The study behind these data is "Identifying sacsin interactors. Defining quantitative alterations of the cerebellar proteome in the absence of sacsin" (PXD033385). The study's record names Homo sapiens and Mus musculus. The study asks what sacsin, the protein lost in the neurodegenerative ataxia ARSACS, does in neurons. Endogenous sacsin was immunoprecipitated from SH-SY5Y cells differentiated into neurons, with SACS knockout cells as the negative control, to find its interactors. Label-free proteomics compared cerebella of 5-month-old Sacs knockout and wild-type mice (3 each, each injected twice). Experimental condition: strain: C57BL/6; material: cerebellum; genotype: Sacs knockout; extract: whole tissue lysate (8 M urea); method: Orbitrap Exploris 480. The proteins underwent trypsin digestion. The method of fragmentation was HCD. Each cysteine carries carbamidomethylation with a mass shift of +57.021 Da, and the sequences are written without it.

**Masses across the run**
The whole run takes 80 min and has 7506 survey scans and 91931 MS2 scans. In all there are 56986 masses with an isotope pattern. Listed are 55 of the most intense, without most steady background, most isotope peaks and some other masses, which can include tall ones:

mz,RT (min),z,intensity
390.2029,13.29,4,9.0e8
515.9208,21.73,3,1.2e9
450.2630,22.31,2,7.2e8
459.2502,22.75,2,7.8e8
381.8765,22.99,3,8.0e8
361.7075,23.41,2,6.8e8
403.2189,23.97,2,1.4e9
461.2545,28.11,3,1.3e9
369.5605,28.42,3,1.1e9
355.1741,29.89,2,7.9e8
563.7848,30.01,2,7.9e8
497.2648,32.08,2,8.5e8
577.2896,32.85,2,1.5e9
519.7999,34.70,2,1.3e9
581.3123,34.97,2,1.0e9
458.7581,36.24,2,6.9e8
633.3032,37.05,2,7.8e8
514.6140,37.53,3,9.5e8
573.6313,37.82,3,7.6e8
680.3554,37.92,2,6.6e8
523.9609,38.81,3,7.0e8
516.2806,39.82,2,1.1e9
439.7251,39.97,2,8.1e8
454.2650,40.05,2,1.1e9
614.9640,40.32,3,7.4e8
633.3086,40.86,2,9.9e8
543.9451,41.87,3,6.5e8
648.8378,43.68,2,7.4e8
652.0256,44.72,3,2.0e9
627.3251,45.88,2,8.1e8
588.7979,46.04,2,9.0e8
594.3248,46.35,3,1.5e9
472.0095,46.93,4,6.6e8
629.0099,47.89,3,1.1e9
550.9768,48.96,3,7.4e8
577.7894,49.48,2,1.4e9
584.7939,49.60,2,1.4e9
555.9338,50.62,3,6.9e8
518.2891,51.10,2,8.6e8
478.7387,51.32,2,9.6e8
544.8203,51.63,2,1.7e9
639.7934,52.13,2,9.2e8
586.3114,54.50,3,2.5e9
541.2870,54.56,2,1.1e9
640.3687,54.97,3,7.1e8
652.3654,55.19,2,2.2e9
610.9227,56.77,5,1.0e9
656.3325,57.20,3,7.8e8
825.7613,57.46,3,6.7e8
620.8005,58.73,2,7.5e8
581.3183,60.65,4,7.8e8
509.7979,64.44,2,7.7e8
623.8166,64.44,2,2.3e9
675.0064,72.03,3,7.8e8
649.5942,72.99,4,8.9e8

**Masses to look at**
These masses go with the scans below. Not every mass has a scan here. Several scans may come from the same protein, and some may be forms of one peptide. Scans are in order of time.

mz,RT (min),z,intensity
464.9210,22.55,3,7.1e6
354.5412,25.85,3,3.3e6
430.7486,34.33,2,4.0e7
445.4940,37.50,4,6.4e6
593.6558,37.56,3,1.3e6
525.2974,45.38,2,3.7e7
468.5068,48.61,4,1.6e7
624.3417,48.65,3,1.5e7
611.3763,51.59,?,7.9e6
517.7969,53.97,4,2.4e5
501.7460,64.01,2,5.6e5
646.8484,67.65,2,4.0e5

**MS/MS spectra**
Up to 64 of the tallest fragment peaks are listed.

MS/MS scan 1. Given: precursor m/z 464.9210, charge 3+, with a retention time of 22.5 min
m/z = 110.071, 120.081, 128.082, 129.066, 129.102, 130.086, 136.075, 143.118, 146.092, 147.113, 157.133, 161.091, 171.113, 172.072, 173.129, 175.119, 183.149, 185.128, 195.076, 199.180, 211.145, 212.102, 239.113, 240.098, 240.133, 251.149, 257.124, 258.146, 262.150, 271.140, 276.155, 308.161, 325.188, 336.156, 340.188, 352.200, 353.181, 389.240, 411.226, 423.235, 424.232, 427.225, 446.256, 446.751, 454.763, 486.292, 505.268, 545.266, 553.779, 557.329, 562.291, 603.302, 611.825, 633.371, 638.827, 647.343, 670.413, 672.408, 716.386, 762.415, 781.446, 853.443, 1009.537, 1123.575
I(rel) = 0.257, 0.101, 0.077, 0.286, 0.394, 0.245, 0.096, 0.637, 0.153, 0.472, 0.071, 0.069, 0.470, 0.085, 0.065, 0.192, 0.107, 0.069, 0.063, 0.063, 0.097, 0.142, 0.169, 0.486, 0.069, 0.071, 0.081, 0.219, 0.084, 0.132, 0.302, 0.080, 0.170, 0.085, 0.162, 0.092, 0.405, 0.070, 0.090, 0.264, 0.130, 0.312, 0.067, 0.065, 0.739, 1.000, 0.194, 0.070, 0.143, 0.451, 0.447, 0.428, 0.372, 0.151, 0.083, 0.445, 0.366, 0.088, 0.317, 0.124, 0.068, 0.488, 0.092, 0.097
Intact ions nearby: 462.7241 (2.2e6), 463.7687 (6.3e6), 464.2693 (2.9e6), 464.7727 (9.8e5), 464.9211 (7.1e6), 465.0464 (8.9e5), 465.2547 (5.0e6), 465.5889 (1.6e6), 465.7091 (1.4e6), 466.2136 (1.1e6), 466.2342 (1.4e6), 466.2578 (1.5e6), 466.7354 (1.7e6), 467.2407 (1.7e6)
First choice: VAVNGVHLHYQR
Posterior probability: 99%
What each peak is:
| m/z | ion |
|---|---|
| 143.118 | a2 |
| 853.443 | y6 |
| 171.113 | b2 |
| 562.291 | y9++ |
| 647.343 | y11++ |
| 603.302 | y4 |
| 611.825 | y10++ |
| 716.386 | y5 |
| 427.225 | y6++ |
| 423.235 | b5-H2O |
| 110.071 | immonium H |
| 505.268 | y8++ |
| 175.119 | y1 |
| 553.779 | y9-NH3++ |
| 271.140 | int VNG |
| 1123.575 | y9 |
| 136.075 | immonium Y |
| 1009.537 | y8 |
| 638.827 | y11-NH3++ |
Probable co-eluting peptide: QQLAPLEK, 2+, precursor 463.77. Ions: y1 147.113, b2 257.124, y2 276.155, y3 389.240, y4 486.292, y5 557.329, y6 670.413

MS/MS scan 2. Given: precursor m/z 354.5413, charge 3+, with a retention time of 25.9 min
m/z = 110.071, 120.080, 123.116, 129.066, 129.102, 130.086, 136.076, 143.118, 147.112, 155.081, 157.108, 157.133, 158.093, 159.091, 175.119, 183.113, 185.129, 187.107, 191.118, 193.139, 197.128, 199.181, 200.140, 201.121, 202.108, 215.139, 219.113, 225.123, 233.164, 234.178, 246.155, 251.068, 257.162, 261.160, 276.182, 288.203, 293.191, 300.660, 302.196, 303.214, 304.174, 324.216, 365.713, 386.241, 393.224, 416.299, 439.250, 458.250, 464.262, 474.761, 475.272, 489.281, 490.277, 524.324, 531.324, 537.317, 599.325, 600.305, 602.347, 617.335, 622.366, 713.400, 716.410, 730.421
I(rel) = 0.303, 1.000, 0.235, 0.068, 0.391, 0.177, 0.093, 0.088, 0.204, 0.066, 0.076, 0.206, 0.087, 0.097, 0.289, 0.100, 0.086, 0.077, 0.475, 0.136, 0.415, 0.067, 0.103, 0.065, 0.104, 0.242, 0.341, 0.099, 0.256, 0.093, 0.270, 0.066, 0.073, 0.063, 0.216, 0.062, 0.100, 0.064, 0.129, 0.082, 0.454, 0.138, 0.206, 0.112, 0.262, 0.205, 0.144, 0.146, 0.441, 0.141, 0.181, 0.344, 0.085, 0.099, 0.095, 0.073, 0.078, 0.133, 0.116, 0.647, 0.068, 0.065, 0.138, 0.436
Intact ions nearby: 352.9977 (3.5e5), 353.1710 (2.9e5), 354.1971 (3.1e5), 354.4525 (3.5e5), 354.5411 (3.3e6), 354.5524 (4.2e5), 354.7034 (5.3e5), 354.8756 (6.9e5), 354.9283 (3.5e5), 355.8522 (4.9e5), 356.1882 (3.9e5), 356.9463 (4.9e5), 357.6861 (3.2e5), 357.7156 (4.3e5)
First choice: IAFLQGERK
Posterior probability: 99%
What each peak is:
| m/z | ion |
|---|---|
| 120.080 | immonium F |
| 617.335 | y5 |
| 730.421 | y6 |
| 129.102 | y1-H2O |
| 489.281 | y4 |
| 157.133 | a2 |
| 365.713 | y6++ |
| 147.112 | y1 |
| 130.086 | y1-NH3 |
| 458.250 | b8++ |
| 439.250 | y7++ |
| 474.761 | y8++ |
| 600.305 | y5-NH3 |
| 185.129 | b2 |
| 303.214 | y2 |
| 599.325 | y5-H2O |
| 713.400 | y6-NH3 |
| 300.660 | y5-NH3++ |

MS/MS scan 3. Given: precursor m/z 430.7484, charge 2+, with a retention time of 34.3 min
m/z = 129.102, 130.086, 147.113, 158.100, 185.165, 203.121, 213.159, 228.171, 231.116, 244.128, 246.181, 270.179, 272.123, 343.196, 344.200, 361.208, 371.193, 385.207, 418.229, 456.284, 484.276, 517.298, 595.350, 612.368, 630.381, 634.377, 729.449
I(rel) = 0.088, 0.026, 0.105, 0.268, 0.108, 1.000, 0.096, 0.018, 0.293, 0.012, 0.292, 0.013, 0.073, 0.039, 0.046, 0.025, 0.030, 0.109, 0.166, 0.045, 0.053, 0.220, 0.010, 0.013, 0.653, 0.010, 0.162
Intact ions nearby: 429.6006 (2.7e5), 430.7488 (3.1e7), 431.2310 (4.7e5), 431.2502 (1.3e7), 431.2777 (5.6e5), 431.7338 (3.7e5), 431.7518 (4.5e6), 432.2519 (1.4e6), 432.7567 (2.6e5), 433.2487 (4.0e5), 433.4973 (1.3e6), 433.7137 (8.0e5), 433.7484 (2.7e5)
First choice: MVLVGDVK
Posterior probability: 99%
What each peak is:
| m/z | ion |
|---|---|
| 203.121 | a2 |
| 630.381 | y6 |
| 231.116 | b2 |
| 246.181 | y2 |
| 517.298 | y5 |
| 418.229 | y4 |
| 729.449 | y7 |
| 385.207 | int LVGD |
| 185.165 | int VL-CO |
| 147.113 | y1 |
| 213.159 | int VL |
| 129.102 | y1-H2O |
| 272.123 | int VGD |
| 344.200 | b3 |
| 343.196 | y3-H2O |
| 371.193 | int VGDV |
| 130.086 | y1-NH3 |
| 361.208 | y3 |
| 228.171 | y2-H2O |
| 270.179 | int LVG |
| 612.368 | y6-H2O |

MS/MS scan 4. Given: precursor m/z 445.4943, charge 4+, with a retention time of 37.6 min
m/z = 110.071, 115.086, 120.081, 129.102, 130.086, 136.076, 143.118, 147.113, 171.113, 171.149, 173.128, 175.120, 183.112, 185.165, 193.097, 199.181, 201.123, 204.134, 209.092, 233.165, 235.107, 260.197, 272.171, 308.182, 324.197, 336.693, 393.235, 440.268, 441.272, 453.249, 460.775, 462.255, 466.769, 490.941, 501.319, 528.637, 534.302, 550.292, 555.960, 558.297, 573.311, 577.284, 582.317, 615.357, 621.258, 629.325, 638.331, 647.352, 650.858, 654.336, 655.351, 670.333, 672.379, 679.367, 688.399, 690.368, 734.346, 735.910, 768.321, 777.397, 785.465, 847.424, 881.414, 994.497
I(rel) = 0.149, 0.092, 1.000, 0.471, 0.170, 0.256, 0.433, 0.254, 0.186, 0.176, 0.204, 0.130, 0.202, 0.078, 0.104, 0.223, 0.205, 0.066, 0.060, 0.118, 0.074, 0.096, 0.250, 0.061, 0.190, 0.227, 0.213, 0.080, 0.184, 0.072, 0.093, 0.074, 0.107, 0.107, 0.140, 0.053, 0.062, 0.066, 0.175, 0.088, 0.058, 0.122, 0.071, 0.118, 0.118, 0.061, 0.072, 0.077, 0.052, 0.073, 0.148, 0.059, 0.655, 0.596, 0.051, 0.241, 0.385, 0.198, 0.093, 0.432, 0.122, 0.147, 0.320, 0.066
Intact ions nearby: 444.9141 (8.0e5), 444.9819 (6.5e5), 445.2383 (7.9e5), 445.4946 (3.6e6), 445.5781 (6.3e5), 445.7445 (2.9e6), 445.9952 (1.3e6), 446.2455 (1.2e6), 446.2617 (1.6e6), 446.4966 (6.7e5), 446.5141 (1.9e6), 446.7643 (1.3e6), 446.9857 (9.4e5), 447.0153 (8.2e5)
First choice: ILREYGDFLGNTKPR
Posterior probability: 99%
What each peak is:
| m/z | ion |
|---|---|
| 120.081 | immonium F |
| 672.379 | y6 |
| 136.076 | immonium Y |
| 272.171 | y2 |
| 336.693 | y6++ |
| 199.181 | a2 |
| 393.235 | y7++ |
| 555.960 | y14+++ |
| 655.351 | y6-NH3 |
| 847.424 | b7 |
| 501.319 | y4 |
| 175.120 | y1 |
| 785.465 | y7 |
| 615.357 | y5 |
| 466.769 | y8++ |
| 994.497 | b8 |
| 308.182 | y5++ |

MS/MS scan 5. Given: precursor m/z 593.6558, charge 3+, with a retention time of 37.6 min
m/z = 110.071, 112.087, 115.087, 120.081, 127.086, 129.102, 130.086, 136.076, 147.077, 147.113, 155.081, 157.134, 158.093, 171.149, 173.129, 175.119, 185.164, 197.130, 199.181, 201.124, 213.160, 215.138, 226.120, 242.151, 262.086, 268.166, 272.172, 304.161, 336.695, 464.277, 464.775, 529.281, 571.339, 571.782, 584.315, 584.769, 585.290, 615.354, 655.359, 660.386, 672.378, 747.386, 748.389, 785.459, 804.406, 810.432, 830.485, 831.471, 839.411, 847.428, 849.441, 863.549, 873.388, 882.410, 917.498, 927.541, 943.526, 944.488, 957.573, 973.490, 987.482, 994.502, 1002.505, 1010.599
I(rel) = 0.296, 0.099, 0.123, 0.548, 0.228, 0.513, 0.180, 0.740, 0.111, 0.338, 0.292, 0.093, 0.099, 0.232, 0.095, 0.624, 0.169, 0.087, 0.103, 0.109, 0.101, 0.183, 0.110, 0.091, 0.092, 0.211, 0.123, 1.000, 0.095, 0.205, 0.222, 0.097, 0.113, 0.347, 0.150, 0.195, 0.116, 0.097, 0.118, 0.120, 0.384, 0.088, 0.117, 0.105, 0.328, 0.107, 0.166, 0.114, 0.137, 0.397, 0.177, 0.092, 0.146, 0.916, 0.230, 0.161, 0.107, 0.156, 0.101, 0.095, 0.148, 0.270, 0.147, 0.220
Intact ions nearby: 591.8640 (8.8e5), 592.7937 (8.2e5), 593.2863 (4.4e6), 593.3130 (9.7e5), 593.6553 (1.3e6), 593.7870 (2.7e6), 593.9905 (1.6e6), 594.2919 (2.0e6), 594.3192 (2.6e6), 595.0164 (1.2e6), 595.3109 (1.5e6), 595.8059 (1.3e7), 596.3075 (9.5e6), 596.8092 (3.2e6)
Same neutral mass as scan 4, at another charge and at about the same time. Recurring here: scan 4's b7, b8, y1, y2, y5, y6, y6++ and y7.
First choice: ILREYGDFLGNTKPR
Posterior probability: 90%
What each peak is:
| m/z | ion |
|---|---|
| 136.076 | immonium Y |
| 175.119 | y1 |
| 120.081 | immonium F |
| 847.428 | b7 |
| 672.378 | y6 |
| 994.502 | b8 |
| 272.172 | y2 |
| 655.359 | y6-NH3 |
| 785.459 | y7 |
| 199.181 | a2 |
| 158.093 | y1-NH3 |
| 112.087 | immonium R-NH3 |
| 615.354 | y5 |
| 336.695 | y6++ |
| 242.151 | y4-H2O++ |

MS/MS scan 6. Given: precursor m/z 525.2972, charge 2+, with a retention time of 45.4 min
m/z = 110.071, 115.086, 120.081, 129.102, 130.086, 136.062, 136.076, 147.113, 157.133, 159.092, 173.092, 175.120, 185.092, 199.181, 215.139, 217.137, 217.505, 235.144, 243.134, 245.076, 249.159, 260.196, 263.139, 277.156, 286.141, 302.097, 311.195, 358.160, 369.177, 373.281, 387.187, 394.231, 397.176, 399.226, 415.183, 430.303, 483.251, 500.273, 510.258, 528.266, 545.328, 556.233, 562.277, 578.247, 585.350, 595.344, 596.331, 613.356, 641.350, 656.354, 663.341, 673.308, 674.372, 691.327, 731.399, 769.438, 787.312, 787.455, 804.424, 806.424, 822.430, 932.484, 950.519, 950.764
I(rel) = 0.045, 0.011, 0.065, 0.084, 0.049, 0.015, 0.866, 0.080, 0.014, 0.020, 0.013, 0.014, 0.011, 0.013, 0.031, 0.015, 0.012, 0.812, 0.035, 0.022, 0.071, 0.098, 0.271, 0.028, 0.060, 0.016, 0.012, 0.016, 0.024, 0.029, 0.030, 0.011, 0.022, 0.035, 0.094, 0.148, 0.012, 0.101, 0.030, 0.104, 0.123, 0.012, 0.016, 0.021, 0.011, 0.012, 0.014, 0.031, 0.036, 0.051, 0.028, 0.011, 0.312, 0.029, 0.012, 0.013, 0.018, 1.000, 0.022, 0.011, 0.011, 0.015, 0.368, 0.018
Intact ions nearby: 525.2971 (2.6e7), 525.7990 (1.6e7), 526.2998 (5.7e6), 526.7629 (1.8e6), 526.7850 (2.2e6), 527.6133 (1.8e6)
First choice: VYLEDGLIK
Posterior probability: 99%
What each peak is:
| m/z | ion |
|---|---|
| 787.455 | y7 |
| 136.076 | immonium Y |
| 235.144 | a2 |
| 950.519 | y8 |
| 674.372 | y6 |
| 263.139 | b2 |
| 430.303 | y4 |
| 545.328 | y5 |
| 260.196 | y2 |
| 415.183 | int LEDG |
| 129.102 | y1-H2O |
| 147.113 | y1 |
| 249.159 | int YL-CO |
| 286.141 | int DGL |
| 130.086 | y1-NH3 |
| 399.226 | int DGLI |
| 243.134 | int LE |
| 215.139 | int LE-CO |
| 373.281 | y3 |
| 277.156 | int YL |
| 245.076 | int ED |
| 302.097 | int EDG |
| 358.160 | int LED |
| 769.438 | y7-H2O |
| 394.231 | y7++ |

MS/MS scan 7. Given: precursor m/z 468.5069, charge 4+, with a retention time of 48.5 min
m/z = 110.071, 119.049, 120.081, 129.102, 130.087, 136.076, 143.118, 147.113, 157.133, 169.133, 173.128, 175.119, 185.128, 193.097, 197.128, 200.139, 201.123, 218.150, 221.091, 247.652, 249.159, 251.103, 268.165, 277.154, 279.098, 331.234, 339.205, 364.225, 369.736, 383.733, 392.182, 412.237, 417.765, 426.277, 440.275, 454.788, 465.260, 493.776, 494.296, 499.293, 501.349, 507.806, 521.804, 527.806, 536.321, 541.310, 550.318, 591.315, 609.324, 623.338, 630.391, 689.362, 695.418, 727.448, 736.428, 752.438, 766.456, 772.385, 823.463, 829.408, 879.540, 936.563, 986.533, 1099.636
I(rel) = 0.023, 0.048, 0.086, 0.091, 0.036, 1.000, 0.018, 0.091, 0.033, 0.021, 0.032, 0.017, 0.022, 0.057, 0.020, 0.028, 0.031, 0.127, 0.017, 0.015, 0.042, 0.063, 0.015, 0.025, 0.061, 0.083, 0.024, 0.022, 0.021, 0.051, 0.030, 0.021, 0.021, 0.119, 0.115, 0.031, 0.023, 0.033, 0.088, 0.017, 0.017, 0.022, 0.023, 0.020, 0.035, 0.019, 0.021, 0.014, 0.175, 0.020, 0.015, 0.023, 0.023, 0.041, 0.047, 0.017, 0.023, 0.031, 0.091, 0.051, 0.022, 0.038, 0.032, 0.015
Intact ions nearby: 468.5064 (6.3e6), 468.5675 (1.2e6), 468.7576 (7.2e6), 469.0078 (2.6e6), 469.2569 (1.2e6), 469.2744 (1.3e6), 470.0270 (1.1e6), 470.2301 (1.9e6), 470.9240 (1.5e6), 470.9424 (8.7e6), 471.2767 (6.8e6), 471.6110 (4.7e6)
First choice: ARKPLEALYGYDYLAK
Posterior probability: 99%
What each peak is:
| m/z | ion |
|---|---|
| 136.076 | immonium Y |
| 609.324 | y5 |
| 218.150 | y2 |
| 440.275 | b8++ |
| 147.113 | y1 |
| 129.102 | y1-H2O |
| 494.296 | y4 |
| 331.234 | y3 |
| 251.103 | int YD-CO |
| 279.098 | int YD |
| 193.097 | int YG-CO |
| 383.733 | b7++ |
| 829.408 | y7 |
| 249.159 | int LY-CO |
| 130.087 | y1-NH3 |
| 157.133 | int AL-CO |
| 201.123 | y2-NH3 |
| 772.385 | y6 |
| 392.182 | int DYL |
| 200.139 | y2-H2O |
| 277.154 | int LY |
| 339.205 | b6-H2O++ |
| 689.362 | b12++ |
| 766.456 | b7 |
| 695.418 | b6 |
| 521.804 | b9++ |
| 185.128 | int AL |
| 879.540 | b8 |
| 550.318 | b10++ |
| 623.338 | b11-NH3++ |
| 541.310 | b10-H2O++ |
| 221.091 | int YG |
| 1099.636 | b10 |
| 247.652 | y4++ |
| 591.315 | y5-H2O |

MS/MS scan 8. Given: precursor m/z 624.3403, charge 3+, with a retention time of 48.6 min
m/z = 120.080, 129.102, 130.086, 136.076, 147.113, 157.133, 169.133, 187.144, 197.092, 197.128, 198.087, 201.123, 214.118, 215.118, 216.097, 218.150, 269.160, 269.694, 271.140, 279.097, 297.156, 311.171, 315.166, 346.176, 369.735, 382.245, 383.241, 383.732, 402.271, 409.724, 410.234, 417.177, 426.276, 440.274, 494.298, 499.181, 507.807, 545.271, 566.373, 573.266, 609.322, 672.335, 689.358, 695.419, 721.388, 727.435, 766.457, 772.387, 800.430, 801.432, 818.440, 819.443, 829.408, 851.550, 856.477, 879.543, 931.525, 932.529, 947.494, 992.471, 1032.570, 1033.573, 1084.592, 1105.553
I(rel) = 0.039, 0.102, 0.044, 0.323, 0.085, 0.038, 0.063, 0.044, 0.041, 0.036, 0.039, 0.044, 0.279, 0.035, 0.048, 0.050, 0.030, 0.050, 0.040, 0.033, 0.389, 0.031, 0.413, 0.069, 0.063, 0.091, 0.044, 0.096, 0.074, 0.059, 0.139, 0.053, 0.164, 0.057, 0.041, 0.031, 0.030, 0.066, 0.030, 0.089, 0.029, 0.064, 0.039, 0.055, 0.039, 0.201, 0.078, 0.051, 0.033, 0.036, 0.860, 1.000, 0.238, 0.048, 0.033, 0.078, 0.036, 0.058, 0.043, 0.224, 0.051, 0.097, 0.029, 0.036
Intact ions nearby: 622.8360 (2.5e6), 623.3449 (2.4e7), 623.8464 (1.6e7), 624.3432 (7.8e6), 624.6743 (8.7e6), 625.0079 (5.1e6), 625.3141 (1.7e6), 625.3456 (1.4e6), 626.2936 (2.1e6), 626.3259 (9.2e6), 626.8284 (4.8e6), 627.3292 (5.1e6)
The same neutral mass as scan 7, at another charge and at about the same time. Shared peaks include that scan's b8++, b12++, y1, y2, y4, y5, y6 and y7.
First choice: ARKPLEALYGYDYLAK
Posterior probability: 99%
What each peak is:
| m/z | ion |
|---|---|
| 136.076 | immonium Y |
| 829.408 | y7 |
| 992.471 | y8 |
| 129.102 | y1-H2O |
| 383.732 | b7++ |
| 147.113 | y1 |
| 766.457 | b7 |
| 879.543 | b8 |
| 440.274 | b8++ |
| 695.419 | b6 |
| 772.387 | y6 |
| 218.150 | y2 |
| 851.550 | a8 |
| 201.123 | y2-NH3 |
| 130.086 | y1-NH3 |
| 494.298 | y4 |
| 689.358 | b12++ |
| 1105.553 | y9 |
| 499.181 | int YGYD |
| 566.373 | b5 |
| 609.322 | y5 |
Probable co-eluting peptide: VNTIPGFDGVVK, 2+, precursor 623.35. Ions: b2 214.118, b3 315.166, y4 402.271, y7 721.388, y8 818.440, y9 931.525, y10 1032.570

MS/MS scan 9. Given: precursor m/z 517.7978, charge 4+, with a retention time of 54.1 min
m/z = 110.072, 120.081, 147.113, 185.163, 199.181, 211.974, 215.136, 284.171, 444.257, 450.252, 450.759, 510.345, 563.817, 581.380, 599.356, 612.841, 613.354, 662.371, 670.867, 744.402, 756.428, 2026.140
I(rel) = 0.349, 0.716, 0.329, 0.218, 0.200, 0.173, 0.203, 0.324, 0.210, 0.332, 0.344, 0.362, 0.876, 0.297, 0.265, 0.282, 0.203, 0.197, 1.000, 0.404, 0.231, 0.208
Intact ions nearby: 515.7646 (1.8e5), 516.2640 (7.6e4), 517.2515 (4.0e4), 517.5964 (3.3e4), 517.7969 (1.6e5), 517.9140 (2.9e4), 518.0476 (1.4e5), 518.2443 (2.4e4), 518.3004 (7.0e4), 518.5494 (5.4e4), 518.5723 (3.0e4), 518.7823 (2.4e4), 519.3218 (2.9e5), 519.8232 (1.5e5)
First choice: RVTSIADRLNVDFALIHK
Posterior probability: 99%
What each peak is:
| m/z | ion |
|---|---|
| 670.867 | b12++ |
| 563.817 | b10++ |
| 120.081 | b2-NH3++ |
| 744.402 | b13++ |
| 510.345 | y4 |
| 110.072 | immonium H |
| 450.252 | b8++ |
| 147.113 | y1 |
| 284.171 | y2 |
| 581.380 | y5 |
| 756.428 | y13++ |
| 444.257 | b4 |
| 613.354 | b11++ |

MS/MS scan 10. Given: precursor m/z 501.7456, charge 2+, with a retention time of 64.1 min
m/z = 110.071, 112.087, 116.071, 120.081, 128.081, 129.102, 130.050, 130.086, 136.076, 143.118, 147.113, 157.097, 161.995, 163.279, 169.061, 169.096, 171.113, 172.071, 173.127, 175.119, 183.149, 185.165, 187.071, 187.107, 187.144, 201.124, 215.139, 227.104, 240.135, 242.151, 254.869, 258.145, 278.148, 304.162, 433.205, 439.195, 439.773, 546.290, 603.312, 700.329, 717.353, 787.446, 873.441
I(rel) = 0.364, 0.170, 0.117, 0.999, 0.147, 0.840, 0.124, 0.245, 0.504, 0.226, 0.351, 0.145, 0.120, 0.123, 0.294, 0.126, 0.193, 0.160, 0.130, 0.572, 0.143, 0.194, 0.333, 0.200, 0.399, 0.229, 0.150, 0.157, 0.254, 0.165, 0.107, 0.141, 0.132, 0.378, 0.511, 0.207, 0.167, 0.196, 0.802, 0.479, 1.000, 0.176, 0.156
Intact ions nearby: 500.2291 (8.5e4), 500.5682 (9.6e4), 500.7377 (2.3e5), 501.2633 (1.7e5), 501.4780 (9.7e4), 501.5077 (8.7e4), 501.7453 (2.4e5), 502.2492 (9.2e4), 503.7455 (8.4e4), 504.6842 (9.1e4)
First choice: EGVNGIEER
Posterior probability: 99%
What each peak is:
| m/z | ion |
|---|---|
| 717.353 | y6 |
| 129.102 | int GV-CO |
| 603.312 | y5 |
| 175.119 | y1 |
| 433.205 | y3 |
| 700.329 | y6-NH3 |
| 304.162 | y2 |
| 187.071 | b2 |
| 169.061 | b2-H2O |
| 143.118 | int GI-CO |
| 439.195 | b5-H2O |
| 546.290 | y4 |
| 171.113 | int GI |
| 112.087 | immonium R-NH3 |
| 172.071 | int NG |
| 873.441 | y8 |
| 157.097 | int GV |
| 258.145 | a3 |

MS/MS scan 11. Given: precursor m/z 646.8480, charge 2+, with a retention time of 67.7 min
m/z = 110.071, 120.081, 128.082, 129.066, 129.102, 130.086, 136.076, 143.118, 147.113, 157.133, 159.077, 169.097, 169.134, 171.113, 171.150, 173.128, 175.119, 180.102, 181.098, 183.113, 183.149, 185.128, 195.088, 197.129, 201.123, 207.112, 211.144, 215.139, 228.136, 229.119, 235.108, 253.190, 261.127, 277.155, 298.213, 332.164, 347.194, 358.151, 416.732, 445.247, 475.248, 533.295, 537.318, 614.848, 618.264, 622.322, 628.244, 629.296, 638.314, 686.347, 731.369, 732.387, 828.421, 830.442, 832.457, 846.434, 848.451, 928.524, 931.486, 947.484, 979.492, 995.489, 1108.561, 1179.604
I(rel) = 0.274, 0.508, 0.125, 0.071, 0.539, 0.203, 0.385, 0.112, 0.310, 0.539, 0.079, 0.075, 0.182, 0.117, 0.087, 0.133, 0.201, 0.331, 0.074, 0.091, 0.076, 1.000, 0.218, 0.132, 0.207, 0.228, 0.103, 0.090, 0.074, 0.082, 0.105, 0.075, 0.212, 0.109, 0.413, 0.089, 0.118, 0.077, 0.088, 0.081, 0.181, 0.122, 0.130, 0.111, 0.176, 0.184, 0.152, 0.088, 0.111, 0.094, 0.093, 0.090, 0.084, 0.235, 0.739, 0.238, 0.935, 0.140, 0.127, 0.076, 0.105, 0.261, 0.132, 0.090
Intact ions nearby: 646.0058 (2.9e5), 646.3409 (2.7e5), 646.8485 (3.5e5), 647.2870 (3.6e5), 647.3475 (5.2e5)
First choice: IALM[Oxidation]P[Oxidation]LFQAEK
Posterior probability: 70%
Other candidates: another sequence or form, probability 30%
What each peak is:
| m/z | ion |
|---|---|
| 185.128 | b2 |
| 848.451 | y7 |
| 157.133 | a2 |
| 129.102 | y1-H2O |
| 120.081 | immonium F |
| 298.213 | b3 |
| 147.113 | y1 |
| 995.489 | y8 |
| 830.442 | y7-H2O |
| 261.127 | int LM[Oxidation] |
| 130.086 | y1-NH3 |
| 622.322 | y5 |
| 475.248 | y4 |
| 1108.561 | y9 |
| 931.486 | y8-CH4SO |
| 347.194 | y3 |
| 614.848 | precursor-CH4SO++ |
| 1179.604 | y10 |
| 332.164 | int ALM[Oxidation] |
| 445.247 | b4 |

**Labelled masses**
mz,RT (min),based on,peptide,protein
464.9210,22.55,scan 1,VAVNGVHLHYQR,Bphl
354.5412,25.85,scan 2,IAFLQGERK,Strn3 (or a close relative)
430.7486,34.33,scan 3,MVLVGDVK,Prps1 (or a close relative)
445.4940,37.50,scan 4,ILREYGDFLGNTKPR,Slc30a9
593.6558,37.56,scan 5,ILREYGDFLGNTKPR,Slc30a9
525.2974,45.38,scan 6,VYLEDGLIK,Crmp1
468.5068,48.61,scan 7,ARKPLEALYGYDYLAK,Bphl
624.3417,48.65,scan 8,ARKPLEALYGYDYLAK,Bphl
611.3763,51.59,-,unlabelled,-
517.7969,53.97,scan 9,RVTSIADRLNVDFALIHK,Prps1
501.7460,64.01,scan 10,EGVNGIEER,Crmp1 (or a close relative)
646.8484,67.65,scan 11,IALM[Oxidation]P[Oxidation]LFQAEK (uncertain),"Ndufa13, if the peptide is right"

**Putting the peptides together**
- Scans 1, 7 and 8: 2 peptides of Serine hydrolase BPHL (Bphl, Q8R164). These scans cover residues 44-55 and 189-204 of its 291 residues.
- Scans 3 and 9: 2 peptides of Ribose-phosphate pyrophosphokinase 1 (Prps1, Q9D7G0). These scans cover residues 177-194 and 205-212 of its 318 residues. 1 of the peptides could also come from a close relative.
- Scans 6 and 10: 2 peptides of Dihydropyrimidinase-related protein 1 (Crmp1, P97427). These scans cover residues 35-43 and 353-361 of its 572 residues. 1 of the peptides could also come from a close relative.